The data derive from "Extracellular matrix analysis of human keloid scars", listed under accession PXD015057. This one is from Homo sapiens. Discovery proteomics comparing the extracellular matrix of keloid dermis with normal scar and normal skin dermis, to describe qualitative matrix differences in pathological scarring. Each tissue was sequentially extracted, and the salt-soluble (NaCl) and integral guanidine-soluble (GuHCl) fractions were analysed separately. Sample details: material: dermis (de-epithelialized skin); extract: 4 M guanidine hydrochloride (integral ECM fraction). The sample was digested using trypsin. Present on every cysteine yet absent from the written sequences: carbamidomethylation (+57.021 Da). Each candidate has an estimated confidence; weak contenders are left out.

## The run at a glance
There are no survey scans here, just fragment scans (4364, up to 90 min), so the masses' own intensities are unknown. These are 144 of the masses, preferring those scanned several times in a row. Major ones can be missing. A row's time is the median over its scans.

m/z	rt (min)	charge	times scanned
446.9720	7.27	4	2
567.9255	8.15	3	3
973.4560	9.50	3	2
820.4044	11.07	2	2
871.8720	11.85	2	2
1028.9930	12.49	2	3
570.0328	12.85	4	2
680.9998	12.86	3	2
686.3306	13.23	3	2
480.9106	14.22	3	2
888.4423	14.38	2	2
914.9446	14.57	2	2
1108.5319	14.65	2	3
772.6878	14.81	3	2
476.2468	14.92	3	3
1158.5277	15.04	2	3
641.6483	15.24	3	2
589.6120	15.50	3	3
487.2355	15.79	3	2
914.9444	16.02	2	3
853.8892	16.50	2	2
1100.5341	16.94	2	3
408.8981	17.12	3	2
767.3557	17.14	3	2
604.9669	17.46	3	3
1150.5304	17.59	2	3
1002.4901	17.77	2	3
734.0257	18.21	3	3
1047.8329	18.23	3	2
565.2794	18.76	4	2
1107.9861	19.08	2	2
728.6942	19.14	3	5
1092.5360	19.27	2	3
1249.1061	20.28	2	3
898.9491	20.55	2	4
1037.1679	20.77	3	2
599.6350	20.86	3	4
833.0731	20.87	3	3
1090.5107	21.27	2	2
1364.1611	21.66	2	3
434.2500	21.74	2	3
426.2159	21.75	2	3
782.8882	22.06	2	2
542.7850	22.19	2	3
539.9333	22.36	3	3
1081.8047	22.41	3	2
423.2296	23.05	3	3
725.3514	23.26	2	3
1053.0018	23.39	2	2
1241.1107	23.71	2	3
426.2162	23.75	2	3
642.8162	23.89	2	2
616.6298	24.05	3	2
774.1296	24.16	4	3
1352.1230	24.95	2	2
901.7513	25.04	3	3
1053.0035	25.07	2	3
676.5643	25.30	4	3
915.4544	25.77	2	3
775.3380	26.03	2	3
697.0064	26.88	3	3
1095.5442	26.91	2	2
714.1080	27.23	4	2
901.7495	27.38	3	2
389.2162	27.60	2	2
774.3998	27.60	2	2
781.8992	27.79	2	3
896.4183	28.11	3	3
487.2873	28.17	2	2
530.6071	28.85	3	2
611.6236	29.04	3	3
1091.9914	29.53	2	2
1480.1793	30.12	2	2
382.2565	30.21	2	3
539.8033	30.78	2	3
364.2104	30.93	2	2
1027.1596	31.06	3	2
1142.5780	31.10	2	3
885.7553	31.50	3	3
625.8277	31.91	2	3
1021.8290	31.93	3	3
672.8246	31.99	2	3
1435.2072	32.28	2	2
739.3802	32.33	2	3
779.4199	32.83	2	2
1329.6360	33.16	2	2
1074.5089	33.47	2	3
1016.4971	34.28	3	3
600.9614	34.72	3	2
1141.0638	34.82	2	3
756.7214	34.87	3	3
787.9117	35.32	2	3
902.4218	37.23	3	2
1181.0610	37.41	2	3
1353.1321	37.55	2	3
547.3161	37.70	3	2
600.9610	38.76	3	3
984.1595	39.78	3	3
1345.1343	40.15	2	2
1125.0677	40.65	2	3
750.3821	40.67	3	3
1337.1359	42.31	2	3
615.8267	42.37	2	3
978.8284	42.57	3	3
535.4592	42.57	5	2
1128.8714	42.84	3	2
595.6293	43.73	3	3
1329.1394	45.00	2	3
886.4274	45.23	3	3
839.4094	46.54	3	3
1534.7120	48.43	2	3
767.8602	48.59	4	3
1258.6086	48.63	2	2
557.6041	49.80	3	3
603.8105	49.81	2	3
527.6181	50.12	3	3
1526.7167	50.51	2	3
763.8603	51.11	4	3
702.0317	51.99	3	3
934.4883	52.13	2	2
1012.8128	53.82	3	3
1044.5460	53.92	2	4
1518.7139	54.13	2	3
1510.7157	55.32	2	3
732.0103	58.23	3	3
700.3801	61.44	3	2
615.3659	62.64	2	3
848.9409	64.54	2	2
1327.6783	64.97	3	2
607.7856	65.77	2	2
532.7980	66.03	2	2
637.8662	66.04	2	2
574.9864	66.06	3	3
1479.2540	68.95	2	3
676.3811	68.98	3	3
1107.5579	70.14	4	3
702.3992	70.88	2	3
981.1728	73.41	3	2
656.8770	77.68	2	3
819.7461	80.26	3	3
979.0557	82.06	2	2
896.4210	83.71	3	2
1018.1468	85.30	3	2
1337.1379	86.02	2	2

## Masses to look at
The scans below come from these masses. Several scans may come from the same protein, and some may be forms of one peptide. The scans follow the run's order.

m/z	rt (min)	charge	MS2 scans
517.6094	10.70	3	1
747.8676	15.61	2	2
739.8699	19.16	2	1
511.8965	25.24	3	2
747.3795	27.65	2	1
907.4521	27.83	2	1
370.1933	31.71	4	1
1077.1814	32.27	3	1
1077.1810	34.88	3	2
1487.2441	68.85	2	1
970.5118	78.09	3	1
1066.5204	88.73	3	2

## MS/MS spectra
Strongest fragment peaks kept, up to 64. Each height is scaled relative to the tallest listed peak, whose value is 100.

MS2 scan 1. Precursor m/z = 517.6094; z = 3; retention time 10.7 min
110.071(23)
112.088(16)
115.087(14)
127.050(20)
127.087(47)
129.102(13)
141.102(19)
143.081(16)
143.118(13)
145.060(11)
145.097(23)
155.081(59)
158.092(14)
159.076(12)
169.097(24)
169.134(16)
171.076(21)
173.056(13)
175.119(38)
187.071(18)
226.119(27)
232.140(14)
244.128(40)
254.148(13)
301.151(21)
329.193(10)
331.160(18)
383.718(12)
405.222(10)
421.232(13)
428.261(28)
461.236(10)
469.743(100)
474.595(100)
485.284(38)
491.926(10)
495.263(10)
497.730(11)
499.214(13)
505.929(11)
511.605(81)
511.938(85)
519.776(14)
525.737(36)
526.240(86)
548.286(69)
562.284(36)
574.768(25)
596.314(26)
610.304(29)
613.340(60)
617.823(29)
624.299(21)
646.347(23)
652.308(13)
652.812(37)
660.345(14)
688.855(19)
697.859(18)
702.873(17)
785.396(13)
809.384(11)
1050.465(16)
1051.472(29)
Putative IDs:
* EGLRGPRGDQGPVGR (firm)
Peaks accounted for:
110.071(23) <n/a>
112.088(16) <imm R-NH3>
115.087(14) <n/a>
127.050(20) <n/a>
127.087(47) <GP-CO internal>
129.102(13) <n/a>
141.102(19) <n/a>
143.081(16) <n/a>
143.118(13) <n/a>
145.060(11) <GD-CO internal>
145.097(23) <n/a>
155.081(59) <GP internal>
158.092(14) <y1-NH3>
159.076(12) <a2>
169.097(24) <n/a>
169.134(16) <n/a>
171.076(21) <n/a>
173.056(13) <GD internal>
175.119(38) <y1>
187.071(18) <b2>
226.119(27) <n/a>
232.140(14) <y2>
244.128(40) <n/a>
254.148(13) <GPV internal>
301.151(21) <n/a>
329.193(10) <n/a>
331.160(18) <n/a>
383.718(12) <b7 2+>
405.222(10) <n/a>
421.232(13) <n/a>
428.261(28) <y4>
461.236(10) <n/a>
469.743(100) <b9 2+>
474.595(100) <y14 3+>
485.284(38) <y5>
491.926(10) <n/a>
495.263(10) <b5-H2O>
497.730(11) <n/a>
499.214(13) <n/a>
505.929(11) <n/a>
511.605(81) <precursor-H2O 3+>
511.938(85) <precursor-NH3 3+>
519.776(14) <y10 2+>
525.737(36) <n/a>
526.240(86) <n/a>
548.286(69) <y11 2+>
562.284(36) <b11 2+>
574.768(25) <n/a>
596.314(26) <y6-NH3>
610.304(29) <n/a>
613.340(60) <y6>
617.823(29) <y12-NH3 2+>
624.299(21) <n/a>
646.347(23) <n/a>
652.308(13) <n/a>
652.812(37) <n/a>
660.345(14) <b13 2+>
688.855(19) <b14 2+>
697.859(18) <n/a>
702.873(17) <y14-NH3 2+>
785.396(13) <y8>
809.384(11) <n/a>
1050.465(16) <n/a>
1051.472(29) <n/a>

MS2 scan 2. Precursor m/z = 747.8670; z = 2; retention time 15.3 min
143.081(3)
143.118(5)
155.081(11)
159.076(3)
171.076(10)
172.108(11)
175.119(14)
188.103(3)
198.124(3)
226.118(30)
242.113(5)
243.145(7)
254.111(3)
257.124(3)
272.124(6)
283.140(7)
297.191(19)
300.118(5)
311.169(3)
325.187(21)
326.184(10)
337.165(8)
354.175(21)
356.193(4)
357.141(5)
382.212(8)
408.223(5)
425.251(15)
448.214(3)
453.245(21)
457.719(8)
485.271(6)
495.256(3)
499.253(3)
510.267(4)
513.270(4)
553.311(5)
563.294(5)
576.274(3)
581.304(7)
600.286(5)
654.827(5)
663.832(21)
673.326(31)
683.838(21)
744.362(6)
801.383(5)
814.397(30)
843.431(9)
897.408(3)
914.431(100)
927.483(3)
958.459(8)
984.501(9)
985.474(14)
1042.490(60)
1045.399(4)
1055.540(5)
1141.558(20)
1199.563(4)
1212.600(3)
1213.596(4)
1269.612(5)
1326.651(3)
Putative IDs:
* GAPGAVGAP(ox)GPAGATGDR (good)
Peaks accounted for:
143.081(3) <P(ox)G-CO internal>
143.118(5) <n/a>
155.081(11) <PG internal>
159.076(3) <TG internal>
171.076(10) <P(ox)G internal>
172.108(11) <n/a>
175.119(14) <y1>
188.103(3) <n/a>
198.124(3) <a3>
226.118(30) <b3>
242.113(5) <GAP(ox) internal>
243.145(7) <n/a>
254.111(3) <n/a>
257.124(3) <n/a>
272.124(6) <n/a>
283.140(7) <b4>
297.191(19) <n/a>
300.118(5) <n/a>
311.169(3) <n/a>
325.187(21) <PGAV internal>
326.184(10) <a5>
337.165(8) <n/a>
354.175(21) <b5>
356.193(4) <n/a>
357.141(5) <n/a>
382.212(8) <n/a>
408.223(5) <n/a>
425.251(15) <a6>
448.214(3) <y4>
453.245(21) <b6>
457.719(8) <y10 2+>
485.271(6) <n/a>
495.256(3) <n/a>
499.253(3) <n/a>
510.267(4) <b7>
513.270(4) <n/a>
553.311(5) <a8>
563.294(5) <b8-H2O>
576.274(3) <y6>
581.304(7) <b8>
600.286(5) <n/a>
654.827(5) <n/a>
663.832(21) <n/a>
673.326(31) <n/a>
683.838(21) <y16 2+>
744.362(6) <y8>
801.383(5) <y9>
814.397(30) <n/a>
843.431(9) <n/a>
897.408(3) <y10-NH3>
914.431(100) <y10>
927.483(3) <n/a>
958.459(8) <n/a>
984.501(9) <n/a>
985.474(14) <y11>
1042.490(60) <y12>
1045.399(4) <n/a>
1055.540(5) <n/a>
1141.558(20) <y13>
1199.563(4) <n/a>
1212.600(3) <y14>
1213.596(4) <y14 13C>
1269.612(5) <y15>
1326.651(3) <n/a>

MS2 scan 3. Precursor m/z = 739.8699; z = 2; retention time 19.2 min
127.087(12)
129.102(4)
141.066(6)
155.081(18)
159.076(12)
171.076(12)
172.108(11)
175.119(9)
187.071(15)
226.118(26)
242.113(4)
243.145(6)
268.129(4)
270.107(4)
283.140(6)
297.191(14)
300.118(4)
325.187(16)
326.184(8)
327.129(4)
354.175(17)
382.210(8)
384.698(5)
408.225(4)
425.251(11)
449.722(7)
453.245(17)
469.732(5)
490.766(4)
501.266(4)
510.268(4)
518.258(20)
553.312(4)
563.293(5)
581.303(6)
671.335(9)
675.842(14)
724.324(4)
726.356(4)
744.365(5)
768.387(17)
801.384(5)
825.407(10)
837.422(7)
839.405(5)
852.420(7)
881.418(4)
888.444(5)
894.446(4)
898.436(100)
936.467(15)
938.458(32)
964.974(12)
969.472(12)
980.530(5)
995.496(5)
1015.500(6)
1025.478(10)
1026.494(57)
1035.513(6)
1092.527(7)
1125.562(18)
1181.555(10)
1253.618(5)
Relative to scan 2, this peptide measures about 15.99 Da lighter. The peaks in common include that scan's b4, b5, b6, b7, b8, y1, y8 and y9. Shifted by that mass, divided by the ion's charge: scan 2's y10 to 898.436, y10 2+ to 449.722, y11 to 969.472, y12 to 1026.494, y13 to 1125.562.
Putative IDs:
* GAPGAVGAPGPAGATGDR (firm)
Peaks accounted for:
127.087(12) <PG-CO internal>
129.102(4) <n/a>
141.066(6) <TG-H2O internal>
155.081(18) <PG internal>
159.076(12) <TG internal>
171.076(12) <n/a>
172.108(11) <n/a>
175.119(9) <y1>
187.071(15) <n/a>
226.118(26) <b3>
242.113(4) <n/a>
243.145(6) <n/a>
268.129(4) <n/a>
270.107(4) <n/a>
283.140(6) <b4>
297.191(14) <n/a>
300.118(4) <n/a>
325.187(16) <PGAV internal>
326.184(8) <a5>
327.129(4) <n/a>
354.175(17) <b5>
382.210(8) <PGAVG internal>
384.698(5) <n/a>
408.225(4) <n/a>
425.251(11) <a6>
449.722(7) <y10 2+>
453.245(17) <b6>
469.732(5) <n/a>
490.766(4) <n/a>
501.266(4) <n/a>
510.268(4) <b7>
518.258(20) <n/a>
553.312(4) <a8>
563.293(5) <n/a>
581.303(6) <b8>
671.335(9) <n/a>
675.842(14) <y16 2+>
724.324(4) <n/a>
726.356(4) <y8-H2O>
744.365(5) <y8>
768.387(17) <n/a>
801.384(5) <y9>
825.407(10) <n/a>
837.422(7) <n/a>
839.405(5) <n/a>
852.420(7) <n/a>
881.418(4) <y10-NH3>
888.444(5) <n/a>
894.446(4) <n/a>
898.436(100) <y10>
936.467(15) <n/a>
938.458(32) <n/a>
964.974(12) <n/a>
969.472(12) <y11>
980.530(5) <n/a>
995.496(5) <n/a>
1015.500(6) <n/a>
1025.478(10) <n/a>
1026.494(57) <y12>
1035.513(6) <n/a>
1092.527(7) <n/a>
1125.562(18) <y13>
1181.555(10) <n/a>
1253.618(5) <y15>

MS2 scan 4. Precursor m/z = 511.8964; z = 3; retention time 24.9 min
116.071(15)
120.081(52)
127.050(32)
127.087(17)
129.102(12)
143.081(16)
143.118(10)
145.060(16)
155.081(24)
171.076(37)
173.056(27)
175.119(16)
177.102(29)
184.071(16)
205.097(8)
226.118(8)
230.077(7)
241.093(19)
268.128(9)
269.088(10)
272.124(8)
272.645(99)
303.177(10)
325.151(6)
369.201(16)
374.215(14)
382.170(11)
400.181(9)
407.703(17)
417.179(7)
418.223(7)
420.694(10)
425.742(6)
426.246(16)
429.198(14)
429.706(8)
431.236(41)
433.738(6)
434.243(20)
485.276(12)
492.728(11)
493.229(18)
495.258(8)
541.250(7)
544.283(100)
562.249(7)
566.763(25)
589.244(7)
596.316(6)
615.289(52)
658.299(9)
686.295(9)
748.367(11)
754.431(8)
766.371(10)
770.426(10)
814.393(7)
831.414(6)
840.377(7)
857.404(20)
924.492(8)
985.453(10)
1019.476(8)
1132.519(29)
Putative IDs:
* GDGGPP(ox)GMTGFP(ox)GAAGR (fair)
Peaks accounted for:
116.071(15) <n/a>
120.081(52) <imm F>
127.050(32) <n/a>
127.087(17) <GP-CO internal>
129.102(12) <n/a>
143.081(16) <AA internal>
143.118(10) <n/a>
145.060(16) <a2>
155.081(24) <GP internal>
171.076(37) <P(ox)G internal>
173.056(27) <b2>
175.119(16) <y1>
177.102(29) <GF-CO internal>
184.071(16) <n/a>
205.097(8) <GF internal>
226.118(8) <n/a>
230.077(7) <b3>
241.093(19) <n/a>
268.128(9) <GPP(ox) internal>
269.088(10) <b4-H2O>
272.124(8) <n/a>
272.645(99) <y6 2+>
303.177(10) <y3>
325.151(6) <GGPP(ox) internal>
369.201(16) <n/a>
374.215(14) <y4>
382.170(11) <n/a>
400.181(9) <n/a>
407.703(17) <n/a>
417.179(7) <n/a>
418.223(7) <n/a>
420.694(10) <n/a>
425.742(6) <n/a>
426.246(16) <n/a>
429.198(14) <n/a>
429.706(8) <n/a>
431.236(41) <y5>
433.738(6) <n/a>
434.243(20) <n/a>
485.276(12) <n/a>
492.728(11) <n/a>
493.229(18) <n/a>
495.258(8) <n/a>
541.250(7) <n/a>
544.283(100) <y6>
562.249(7) <n/a>
566.763(25) <y12-H2O 2+>
589.244(7) <n/a>
596.316(6) <n/a>
615.289(52) <y13-H2O 2+>
658.299(9) <n/a>
686.295(9) <n/a>
748.367(11) <y8>
754.431(8) <n/a>
766.371(10) <n/a>
770.426(10) <n/a>
814.393(7) <n/a>
831.414(6) <y9-H2O>
840.377(7) <n/a>
857.404(20) <n/a>
924.492(8) <n/a>
985.453(10) <n/a>
1019.476(8) <y11-H2O>
1132.519(29) <y12-H2O>

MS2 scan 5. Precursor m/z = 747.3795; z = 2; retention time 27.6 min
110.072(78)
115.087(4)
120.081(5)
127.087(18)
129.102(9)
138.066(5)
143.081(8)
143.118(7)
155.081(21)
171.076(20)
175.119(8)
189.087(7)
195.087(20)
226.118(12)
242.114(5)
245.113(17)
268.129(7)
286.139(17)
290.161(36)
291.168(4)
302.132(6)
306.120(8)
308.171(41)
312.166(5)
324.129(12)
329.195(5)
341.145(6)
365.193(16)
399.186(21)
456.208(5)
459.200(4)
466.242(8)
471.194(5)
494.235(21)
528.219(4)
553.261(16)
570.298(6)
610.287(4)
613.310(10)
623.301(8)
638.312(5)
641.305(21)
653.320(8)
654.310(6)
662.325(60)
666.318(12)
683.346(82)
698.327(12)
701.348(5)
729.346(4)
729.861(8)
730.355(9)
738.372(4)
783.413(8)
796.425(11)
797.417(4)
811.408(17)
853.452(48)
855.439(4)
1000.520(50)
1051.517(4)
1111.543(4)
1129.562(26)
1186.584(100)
Putative IDs:
* GLHGEFGLP(ox)GP(ox)AGPR (fair)
Peaks accounted for:
110.072(78) <imm H>
115.087(4) <n/a>
120.081(5) <imm F>
127.087(18) <GP-CO internal>
129.102(9) <n/a>
138.066(5) <n/a>
143.081(8) <P(ox)G-CO internal>
143.118(7) <a2>
155.081(21) <GP internal>
171.076(20) <P(ox)G internal>
175.119(8) <y1>
189.087(7) <n/a>
195.087(20) <HG internal>
226.118(12) <AGP internal>
242.114(5) <GP(ox)A internal>
245.113(17) <n/a>
268.129(7) <n/a>
286.139(17) <n/a>
290.161(36) <b3-H2O>
291.168(4) <n/a>
302.132(6) <n/a>
306.120(8) <HGE-H2O internal>
308.171(41) <b3>
312.166(5) <y3-NH3>
324.129(12) <HGE internal>
329.195(5) <y3>
341.145(6) <n/a>
365.193(16) <b4>
399.186(21) <n/a>
456.208(5) <n/a>
459.200(4) <n/a>
466.242(8) <a5>
471.194(5) <n/a>
494.235(21) <b5>
528.219(4) <n/a>
553.261(16) <n/a>
570.298(6) <y6>
610.287(4) <n/a>
613.310(10) <a6>
623.301(8) <n/a>
638.312(5) <n/a>
641.305(21) <b6>
653.320(8) <y13-H2O 2+>
654.310(6) <n/a>
662.325(60) <y13 2+>
666.318(12) <y7-NH3>
683.346(82) <y7>
698.327(12) <b7>
701.348(5) <n/a>
729.346(4) <n/a>
729.861(8) <n/a>
730.355(9) <n/a>
738.372(4) <precursor-H2O 2+>
783.413(8) <a8>
796.425(11) <y8>
797.417(4) <n/a>
811.408(17) <b8>
853.452(48) <y9>
855.439(4) <n/a>
1000.520(50) <y10>
1051.517(4) <n/a>
1111.543(4) <y11-H2O>
1129.562(26) <y11>
1186.584(100) <y12>

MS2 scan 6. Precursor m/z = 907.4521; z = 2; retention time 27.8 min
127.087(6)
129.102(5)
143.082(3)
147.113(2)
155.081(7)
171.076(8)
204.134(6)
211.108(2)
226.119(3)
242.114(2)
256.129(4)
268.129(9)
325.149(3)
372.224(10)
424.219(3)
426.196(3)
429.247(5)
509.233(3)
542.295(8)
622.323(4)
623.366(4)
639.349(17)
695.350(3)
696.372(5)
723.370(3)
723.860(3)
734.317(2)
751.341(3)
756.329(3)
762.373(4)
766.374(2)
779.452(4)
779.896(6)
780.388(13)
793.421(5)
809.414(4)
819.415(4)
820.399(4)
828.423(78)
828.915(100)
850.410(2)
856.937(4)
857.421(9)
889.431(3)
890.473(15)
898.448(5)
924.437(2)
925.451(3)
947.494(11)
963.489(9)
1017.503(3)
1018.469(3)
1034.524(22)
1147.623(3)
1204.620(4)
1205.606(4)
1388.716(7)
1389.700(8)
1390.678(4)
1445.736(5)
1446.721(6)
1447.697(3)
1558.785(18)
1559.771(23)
Putative IDs:
* TGPP(ox)GPSGISGPPGPP(ox)GPAGK (tentative)
Peaks accounted for:
127.087(6) <GP-CO internal>
129.102(5) <y1-H2O>
143.082(3) <P(ox)G-CO internal>
147.113(2) <y1>
155.081(7) <GP internal>
171.076(8) <P(ox)G internal>
204.134(6) <y2>
211.108(2) <PP(ox) internal>
226.119(3) <GPA internal>
242.114(2) <GPS internal>
256.129(4) <b3>
268.129(9) <GPP(ox) internal>
325.149(3) <GPP(ox)G internal>
372.224(10) <y4>
424.219(3) <n/a>
426.196(3) <b5>
429.247(5) <y5>
509.233(3) <PP(ox)GPSG internal>
542.295(8) <y6>
622.323(4) <y7-NH3>
623.366(4) <n/a>
639.349(17) <y7>
695.350(3) <n/a>
696.372(5) <y8>
723.370(3) <y17 2+>
723.860(3) <n/a>
734.317(2) <n/a>
751.341(3) <n/a>
756.329(3) <n/a>
762.373(4) <b9-H2O>
766.374(2) <n/a>
779.452(4) <n/a>
779.896(6) <y18 2+>
780.388(13) <b9>
793.421(5) <y9>
809.414(4) <n/a>
819.415(4) <y19-H2O 2+>
820.399(4) <n/a>
828.423(78) <y19 2+>
828.915(100) <n/a>
850.410(2) <n/a>
856.937(4) <y20 2+>
857.421(9) <n/a>
889.431(3) <n/a>
890.473(15) <y10>
898.448(5) <precursor-H2O 2+>
924.437(2) <b11>
925.451(3) <n/a>
947.494(11) <y11>
963.489(9) <n/a>
1017.503(3) <y12-NH3>
1018.469(3) <n/a>
1034.524(22) <y12>
1147.623(3) <n/a>
1204.620(4) <y14>
1205.606(4) <n/a>
1388.716(7) <y16>
1389.700(8) <n/a>
1390.678(4) <n/a>
1445.736(5) <y17>
1446.721(6) <n/a>
1447.697(3) <n/a>
1558.785(18) <y18>
1559.771(23) <n/a>

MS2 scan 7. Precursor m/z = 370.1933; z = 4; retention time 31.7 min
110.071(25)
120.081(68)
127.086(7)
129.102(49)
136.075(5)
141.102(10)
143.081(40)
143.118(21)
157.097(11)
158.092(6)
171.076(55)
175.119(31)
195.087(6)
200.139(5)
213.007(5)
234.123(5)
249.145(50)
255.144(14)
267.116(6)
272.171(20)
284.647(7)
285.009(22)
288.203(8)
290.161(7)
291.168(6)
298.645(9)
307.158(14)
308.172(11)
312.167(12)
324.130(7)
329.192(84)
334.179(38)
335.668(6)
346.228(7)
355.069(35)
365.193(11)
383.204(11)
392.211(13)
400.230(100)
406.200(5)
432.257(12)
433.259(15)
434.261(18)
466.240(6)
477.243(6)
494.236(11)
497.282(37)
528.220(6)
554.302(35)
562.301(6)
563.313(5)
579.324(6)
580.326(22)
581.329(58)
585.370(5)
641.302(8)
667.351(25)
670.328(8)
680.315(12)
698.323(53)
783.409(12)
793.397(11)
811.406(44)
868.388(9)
Putative IDs:
* GLHGEFGLP(ox)GPAGPR (good)
Peaks accounted for:
110.071(25) <imm H>
120.081(68) <imm F>
127.086(7) <n/a>
129.102(49) <n/a>
136.075(5) <n/a>
141.102(10) <n/a>
143.081(40) <P(ox)G-CO internal>
143.118(21) <a2>
157.097(11) <n/a>
158.092(6) <y1-NH3>
171.076(55) <P(ox)G internal>
175.119(31) <y1>
195.087(6) <HG internal>
200.139(5) <n/a>
213.007(5) <n/a>
234.123(5) <n/a>
249.145(50) <y5 2+>
255.144(14) <y2-NH3>
267.116(6) <n/a>
272.171(20) <y2>
284.647(7) <n/a>
285.009(22) <n/a>
288.203(8) <n/a>
290.161(7) <b3-H2O>
291.168(6) <n/a>
298.645(9) <n/a>
307.158(14) <n/a>
308.172(11) <b3>
312.167(12) <y3-NH3>
324.130(7) <HGE internal>
329.192(84) <y3>
334.179(38) <y7 2+>
335.668(6) <n/a>
346.228(7) <n/a>
355.069(35) <n/a>
365.193(11) <b4>
383.204(11) <y4-NH3>
392.211(13) <n/a>
400.230(100) <y4>
406.200(5) <n/a>
432.257(12) <n/a>
433.259(15) <n/a>
434.261(18) <n/a>
466.240(6) <a5>
477.243(6) <n/a>
494.236(11) <b5>
497.282(37) <y5>
528.220(6) <n/a>
554.302(35) <y6>
562.301(6) <n/a>
563.313(5) <n/a>
579.324(6) <n/a>
580.326(22) <n/a>
581.329(58) <n/a>
585.370(5) <n/a>
641.302(8) <b6>
667.351(25) <y7>
670.328(8) <a7>
680.315(12) <b7-H2O>
698.323(53) <b7>
783.409(12) <a8>
793.397(11) <b8-H2O>
811.406(44) <b8>
868.388(9) <n/a>

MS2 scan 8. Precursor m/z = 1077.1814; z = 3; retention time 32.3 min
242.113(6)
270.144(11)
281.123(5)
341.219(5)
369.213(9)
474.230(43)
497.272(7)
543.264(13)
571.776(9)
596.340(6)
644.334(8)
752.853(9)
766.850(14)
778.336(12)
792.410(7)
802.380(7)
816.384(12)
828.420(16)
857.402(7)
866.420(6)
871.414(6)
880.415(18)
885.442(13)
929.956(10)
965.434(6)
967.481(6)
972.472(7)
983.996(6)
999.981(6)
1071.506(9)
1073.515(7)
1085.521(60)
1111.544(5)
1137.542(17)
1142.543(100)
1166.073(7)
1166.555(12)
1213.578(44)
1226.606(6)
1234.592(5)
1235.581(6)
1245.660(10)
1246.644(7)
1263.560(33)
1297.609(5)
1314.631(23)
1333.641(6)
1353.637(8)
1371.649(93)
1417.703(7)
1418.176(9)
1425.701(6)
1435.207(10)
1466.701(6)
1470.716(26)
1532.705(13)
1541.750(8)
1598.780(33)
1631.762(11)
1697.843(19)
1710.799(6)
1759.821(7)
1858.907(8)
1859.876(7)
Putative IDs:
* GPSGPP(ox)GPDGNKGEP(ox)GVVGAVGTAGP(ox)SGPSGLP(ox)GER (fair)
Peaks accounted for:
242.113(6) <b3>
270.144(11) <P(ox)GV internal>
281.123(5) <b4-H2O>
341.219(5) <n/a>
369.213(9) <P(ox)GVV internal>
474.230(43) <y4>
497.272(7) <P(ox)GVVGA internal>
543.264(13) <y11 2+>
571.776(9) <y12 2+>
596.340(6) <n/a>
644.334(8) <y6>
752.853(9) <n/a>
766.850(14) <b17 2+>
778.336(12) <b9>
792.410(7) <n/a>
802.380(7) <n/a>
816.384(12) <b18 2+>
828.420(16) <y8>
857.402(7) <n/a>
866.420(6) <n/a>
871.414(6) <b20-H2O 2+>
880.415(18) <b20 2+>
885.442(13) <y9>
929.956(10) <b21 2+>
965.434(6) <n/a>
967.481(6) <n/a>
972.472(7) <y10>
983.996(6) <y22 2+>
999.981(6) <b23-H2O 2+>
1071.506(9) <precursor-NH3 3+>
1073.515(7) <n/a>
1085.521(60) <y11>
1111.544(5) <n/a>
1137.542(17) <n/a>
1142.543(100) <y12>
1166.073(7) <n/a>
1166.555(12) <n/a>
1213.578(44) <y13>
1226.606(6) <y27 2+>
1234.592(5) <n/a>
1235.581(6) <n/a>
1245.660(10) <n/a>
1246.644(7) <n/a>
1263.560(33) <b14>
1297.609(5) <y14-NH3>
1314.631(23) <y14>
1333.641(6) <n/a>
1353.637(8) <y15-H2O>
1371.649(93) <y15>
1417.703(7) <n/a>
1418.176(9) <n/a>
1425.701(6) <n/a>
1435.207(10) <n/a>
1466.701(6) <n/a>
1470.716(26) <y16>
1532.705(13) <b17>
1541.750(8) <y17>
1598.780(33) <y18>
1631.762(11) <b18>
1697.843(19) <y19>
1710.799(6) <n/a>
1759.821(7) <b20>
1858.907(8) <b21>
1859.876(7) <n/a>

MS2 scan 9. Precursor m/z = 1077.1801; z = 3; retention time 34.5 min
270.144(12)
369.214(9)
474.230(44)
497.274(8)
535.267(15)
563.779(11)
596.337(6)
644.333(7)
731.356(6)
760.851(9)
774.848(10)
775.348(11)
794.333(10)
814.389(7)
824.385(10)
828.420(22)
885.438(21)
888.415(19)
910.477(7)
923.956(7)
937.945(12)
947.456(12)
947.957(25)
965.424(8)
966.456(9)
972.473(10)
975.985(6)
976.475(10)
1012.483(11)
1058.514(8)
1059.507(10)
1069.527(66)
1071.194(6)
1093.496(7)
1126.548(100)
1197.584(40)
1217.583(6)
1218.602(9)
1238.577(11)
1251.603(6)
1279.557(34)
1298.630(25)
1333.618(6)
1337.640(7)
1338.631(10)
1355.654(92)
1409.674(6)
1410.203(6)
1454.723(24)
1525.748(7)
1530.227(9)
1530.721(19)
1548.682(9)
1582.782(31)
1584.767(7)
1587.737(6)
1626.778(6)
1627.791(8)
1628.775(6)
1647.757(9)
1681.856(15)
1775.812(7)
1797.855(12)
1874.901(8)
Putative IDs:
* GP(ox)SGPP(ox)GPDGNKGEP(ox)GVVGAVGTAGPSGPSGLP(ox)GER (tentative)
* GPSGP(ox)P(ox)GPDGNKGEP(ox)GVVGAVGTAGPSGPSGLP(ox)GER (speculative)
Peaks accounted for, taking the likeliest candidate:
270.144(12) <P(ox)GV internal>
369.214(9) <P(ox)GVV internal>
474.230(44) <y4>
497.274(8) <P(ox)GVVGA internal>
535.267(15) <y11 2+>
563.779(11) <y12 2+>
596.337(6) <n/a>
644.333(7) <y6>
731.356(6) <y7>
760.851(9) <n/a>
774.848(10) <b17 2+>
775.348(11) <b17 2+ 13C>
794.333(10) <b9>
814.389(7) <n/a>
824.385(10) <b18 2+>
828.420(22) <y8>
885.438(21) <y9>
888.415(19) <b20 2+>
910.477(7) <y21-H2O 2+>
923.956(7) <n/a>
937.945(12) <b21 2+>
947.456(12) <n/a>
947.957(25) <n/a>
965.424(8) <n/a>
966.456(9) <b22 2+>
972.473(10) <y10>
975.985(6) <y22 2+>
976.475(10) <n/a>
1012.483(11) <n/a>
1058.514(8) <n/a>
1059.507(10) <n/a>
1069.527(66) <y11>
1071.194(6) <precursor-H2O 3+>
1093.496(7) <b12>
1126.548(100) <y12>
1197.584(40) <y13>
1217.583(6) <n/a>
1218.602(9) <y27 2+>
1238.577(11) <n/a>
1251.603(6) <n/a>
1279.557(34) <b14>
1298.630(25) <y14>
1333.618(6) <n/a>
1337.640(7) <y15-H2O>
1338.631(10) <y15-NH3>
1355.654(92) <y15>
1409.674(6) <y31 2+>
1410.203(6) <n/a>
1454.723(24) <y16>
1525.748(7) <y17>
1530.227(9) <y34 2+>
1530.721(19) <y34 2+ 13C>
1548.682(9) <b17>
1582.782(31) <y18>
1584.767(7) <n/a>
1587.737(6) <n/a>
1626.778(6) <n/a>
1627.791(8) <n/a>
1628.775(6) <n/a>
1647.757(9) <b18>
1681.856(15) <y19>
1775.812(7) <b20>
1797.855(12) <n/a>
1874.901(8) <b21>

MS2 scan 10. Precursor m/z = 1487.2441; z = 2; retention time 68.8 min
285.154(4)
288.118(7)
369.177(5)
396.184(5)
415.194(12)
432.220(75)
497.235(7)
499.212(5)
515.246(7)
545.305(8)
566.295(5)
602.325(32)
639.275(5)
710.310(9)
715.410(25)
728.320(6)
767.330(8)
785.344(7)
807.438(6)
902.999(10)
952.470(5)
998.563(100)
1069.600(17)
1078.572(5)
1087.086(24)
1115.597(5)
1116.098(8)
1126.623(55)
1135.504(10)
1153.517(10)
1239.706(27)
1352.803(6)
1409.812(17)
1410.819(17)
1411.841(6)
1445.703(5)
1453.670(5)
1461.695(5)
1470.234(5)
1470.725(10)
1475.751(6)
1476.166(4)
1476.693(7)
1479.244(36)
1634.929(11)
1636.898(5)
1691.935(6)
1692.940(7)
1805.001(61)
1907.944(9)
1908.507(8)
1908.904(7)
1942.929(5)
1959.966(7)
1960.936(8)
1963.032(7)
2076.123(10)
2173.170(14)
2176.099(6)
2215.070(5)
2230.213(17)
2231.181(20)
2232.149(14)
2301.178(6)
Putative IDs:
* GPSGEAGTAGP(ox)P(ox)GTP(ox)GPQGLLGAP(ox)GILGLP(ox)GSR (fair)
Peaks accounted for:
285.154(4) <n/a>
288.118(7) <n/a>
369.177(5) <TP(ox)GP internal>
396.184(5) <n/a>
415.194(12) <y4-NH3>
432.220(75) <y4>
497.235(7) <n/a>
499.212(5) <b6>
515.246(7) <n/a>
545.305(8) <y5>
566.295(5) <P(ox)GPQGL internal>
602.325(32) <y6>
639.275(5) <b8-H2O>
710.310(9) <b9-H2O>
715.410(25) <y7>
728.320(6) <b9>
767.330(8) <b10-H2O>
785.344(7) <b10>
807.438(6) <n/a>
902.999(10) <y19 2+>
952.470(5) <n/a>
998.563(100) <y10>
1069.600(17) <y11>
1078.572(5) <n/a>
1087.086(24) <n/a>
1115.597(5) <n/a>
1116.098(8) <n/a>
1126.623(55) <y12>
1135.504(10) <n/a>
1153.517(10) <n/a>
1239.706(27) <y13>
1352.803(6) <n/a>
1409.812(17) <y15>
1410.819(17) <y15 13C>
1411.841(6) <n/a>
1445.703(5) <n/a>
1453.670(5) <n/a>
1461.695(5) <n/a>
1470.234(5) <n/a>
1470.725(10) <n/a>
1475.751(6) <n/a>
1476.166(4) <n/a>
1476.693(7) <n/a>
1479.244(36) <n/a>
1634.929(11) <y17>
1636.898(5) <n/a>
1691.935(6) <y18>
1692.940(7) <y18 13C>
1805.001(61) <y19>
1907.944(9) <n/a>
1908.507(8) <n/a>
1908.904(7) <n/a>
1942.929(5) <n/a>
1959.966(7) <n/a>
1960.936(8) <n/a>
1963.032(7) <n/a>
2076.123(10) <y22>
2173.170(14) <n/a>
2176.099(6) <n/a>
2215.070(5) <n/a>
2230.213(17) <n/a>
2231.181(20) <n/a>
2232.149(14) <n/a>
2301.178(6) <n/a>

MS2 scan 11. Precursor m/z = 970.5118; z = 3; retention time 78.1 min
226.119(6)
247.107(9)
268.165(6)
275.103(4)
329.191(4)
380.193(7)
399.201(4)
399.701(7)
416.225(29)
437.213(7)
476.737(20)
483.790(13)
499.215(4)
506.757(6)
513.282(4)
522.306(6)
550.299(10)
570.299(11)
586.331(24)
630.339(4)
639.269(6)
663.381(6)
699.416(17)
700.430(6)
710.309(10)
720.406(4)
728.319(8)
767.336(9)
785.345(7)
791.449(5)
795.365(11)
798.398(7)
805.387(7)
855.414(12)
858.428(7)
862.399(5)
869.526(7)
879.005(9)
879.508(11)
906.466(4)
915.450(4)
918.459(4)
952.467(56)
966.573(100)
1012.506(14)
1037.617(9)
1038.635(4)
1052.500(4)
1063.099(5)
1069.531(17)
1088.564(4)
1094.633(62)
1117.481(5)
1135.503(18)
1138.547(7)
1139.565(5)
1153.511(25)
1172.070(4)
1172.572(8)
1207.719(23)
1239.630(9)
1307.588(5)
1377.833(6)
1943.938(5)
Putative IDs:
* GPSGEAGTAGPP(ox)GTPGPQGLLGAPGILGLPGSR (speculative)
Peaks accounted for:
226.119(6) <PQ internal>
247.107(9) <n/a>
268.165(6) <PGI internal>
275.103(4) <n/a>
329.191(4) <n/a>
380.193(7) <PGPQ internal>
399.201(4) <y4-NH3>
399.701(7) <n/a>
416.225(29) <y4>
437.213(7) <PGPQG internal>
476.737(20) <n/a>
483.790(13) <y10 2+>
499.215(4) <b6>
506.757(6) <n/a>
513.282(4) <n/a>
522.306(6) <n/a>
550.299(10) <PGPQGL internal>
570.299(11) <n/a>
586.331(24) <y6>
630.339(4) <n/a>
639.269(6) <b8-H2O>
663.381(6) <n/a>
699.416(17) <y7>
700.430(6) <n/a>
710.309(10) <b9-H2O>
720.406(4) <n/a>
728.319(8) <b9>
767.336(9) <b10-H2O>
785.345(7) <b10>
791.449(5) <n/a>
795.365(11) <n/a>
798.398(7) <n/a>
805.387(7) <n/a>
855.414(12) <n/a>
858.428(7) <n/a>
862.399(5) <n/a>
869.526(7) <y9>
879.005(9) <y19 2+>
879.508(11) <y19 2+ 13C>
906.466(4) <n/a>
915.450(4) <n/a>
918.459(4) <n/a>
952.467(56) <n/a>
966.573(100) <y10>
1012.506(14) <n/a>
1037.617(9) <y11>
1038.635(4) <n/a>
1052.500(4) <n/a>
1063.099(5) <y23 2+>
1069.531(17) <n/a>
1088.564(4) <n/a>
1094.633(62) <y12>
1117.481(5) <n/a>
1135.503(18) <b14-H2O>
1138.547(7) <n/a>
1139.565(5) <n/a>
1153.511(25) <b14>
1172.070(4) <n/a>
1172.572(8) <n/a>
1207.719(23) <y13>
1239.630(9) <n/a>
1307.588(5) <b16>
1377.833(6) <y15>
1943.938(5) <b23>

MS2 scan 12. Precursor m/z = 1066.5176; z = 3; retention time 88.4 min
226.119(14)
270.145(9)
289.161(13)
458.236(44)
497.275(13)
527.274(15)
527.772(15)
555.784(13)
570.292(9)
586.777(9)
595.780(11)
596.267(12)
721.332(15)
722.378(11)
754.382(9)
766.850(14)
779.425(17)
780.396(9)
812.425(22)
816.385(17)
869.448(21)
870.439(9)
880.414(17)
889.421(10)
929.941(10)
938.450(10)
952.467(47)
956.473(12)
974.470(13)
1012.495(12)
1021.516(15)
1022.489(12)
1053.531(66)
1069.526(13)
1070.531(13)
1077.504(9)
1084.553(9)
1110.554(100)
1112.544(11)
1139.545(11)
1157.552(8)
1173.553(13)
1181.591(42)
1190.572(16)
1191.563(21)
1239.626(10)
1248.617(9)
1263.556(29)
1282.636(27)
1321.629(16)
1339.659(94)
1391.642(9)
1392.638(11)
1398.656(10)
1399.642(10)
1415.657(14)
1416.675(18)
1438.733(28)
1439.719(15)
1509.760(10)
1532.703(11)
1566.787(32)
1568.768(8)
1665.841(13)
Putative IDs:
* GPSGPP(ox)GPDGNKGEP(ox)GVVGAVGTAGPSGPSGLPGER (speculative)
Peaks accounted for:
226.119(14) <AGP internal>
270.145(9) <P(ox)GV internal>
289.161(13) <n/a>
458.236(44) <y4>
497.275(13) <P(ox)GVVGA internal>
527.274(15) <y11 2+>
527.772(15) <y11 2+ 13C>
555.784(13) <y12 2+>
570.292(9) <n/a>
586.777(9) <n/a>
595.780(11) <n/a>
596.267(12) <n/a>
721.332(15) <n/a>
722.378(11) <n/a>
754.382(9) <n/a>
766.850(14) <b17 2+>
779.425(17) <n/a>
780.396(9) <n/a>
812.425(22) <y8>
816.385(17) <b18 2+>
869.448(21) <y9>
870.439(9) <n/a>
880.414(17) <b20 2+>
889.421(10) <n/a>
929.941(10) <b21 2+>
938.450(10) <n/a>
952.467(47) <n/a>
956.473(12) <y10>
974.470(13) <n/a>
1012.495(12) <n/a>
1021.516(15) <n/a>
1022.489(12) <n/a>
1053.531(66) <y11>
1069.526(13) <n/a>
1070.531(13) <n/a>
1077.504(9) <b12>
1084.553(9) <n/a>
1110.554(100) <y12>
1112.544(11) <b26-H2O 2+>
1139.545(11) <n/a>
1157.552(8) <n/a>
1173.553(13) <n/a>
1181.591(42) <y13>
1190.572(16) <n/a>
1191.563(21) <n/a>
1239.626(10) <n/a>
1248.617(9) <n/a>
1263.556(29) <b14>
1282.636(27) <y14>
1321.629(16) <n/a>
1339.659(94) <y15>
1391.642(9) <n/a>
1392.638(11) <n/a>
1398.656(10) <n/a>
1399.642(10) <n/a>
1415.657(14) <n/a>
1416.675(18) <n/a>
1438.733(28) <y16>
1439.719(15) <n/a>
1509.760(10) <y17>
1532.703(11) <b17>
1566.787(32) <y18>
1568.768(8) <n/a>
1665.841(13) <y19>

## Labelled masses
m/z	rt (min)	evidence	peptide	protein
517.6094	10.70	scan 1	EGLRGPRGDQGPVGR	COL1A2
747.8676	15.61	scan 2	GAPGAVGAP(ox)GPAGATGDR	COL1A2
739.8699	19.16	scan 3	GAPGAVGAPGPAGATGDR	COL1A2
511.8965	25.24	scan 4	GDGGPP(ox)GMTGFP(ox)GAAGR (uncertain)	COL1A2, if the peptide is right
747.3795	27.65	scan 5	GLHGEFGLP(ox)GP(ox)AGPR (uncertain)	COL1A2, if the peptide is right
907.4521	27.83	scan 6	TGPP(ox)GPSGISGPPGPP(ox)GPAGK (only a guess)	COL1A2, if the peptide is right
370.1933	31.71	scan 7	GLHGEFGLP(ox)GPAGPR	COL1A2
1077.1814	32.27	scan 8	GPSGPP(ox)GPDGNKGEP(ox)GVVGAVGTAGP(ox)SGPSGLP(ox)GER (uncertain)	COL1A2, if the peptide is right
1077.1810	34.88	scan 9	GP(ox)SGPP(ox)GPDGNKGEP(ox)GVVGAVGTAGPSGPSGLP(ox)GER (only a guess)	COL1A2, if the peptide is right
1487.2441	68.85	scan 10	GPSGEAGTAGP(ox)P(ox)GTP(ox)GPQGLLGAP(ox)GILGLP(ox)GSR (uncertain)	COL1A2, if the peptide is right
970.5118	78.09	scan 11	GPSGEAGTAGPP(ox)GTPGPQGLLGAPGILGLPGSR (only a guess)	COL1A2, if the peptide is right
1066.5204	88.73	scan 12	GPSGPP(ox)GPDGNKGEP(ox)GVVGAVGTAGPSGPSGLPGER (only a guess)	COL1A2, if the peptide is right

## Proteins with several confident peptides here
- Scans 1, 2, 3 and 7: 3 peptides of Collagen alpha-2(I) chain (COL1A2, P08123). These scans cover residues 574-588, 676-693 and 816-830 of its 1366 residues. Scans 4, 5, 6, 8, 9, 10, 11 and 12 may belong here too.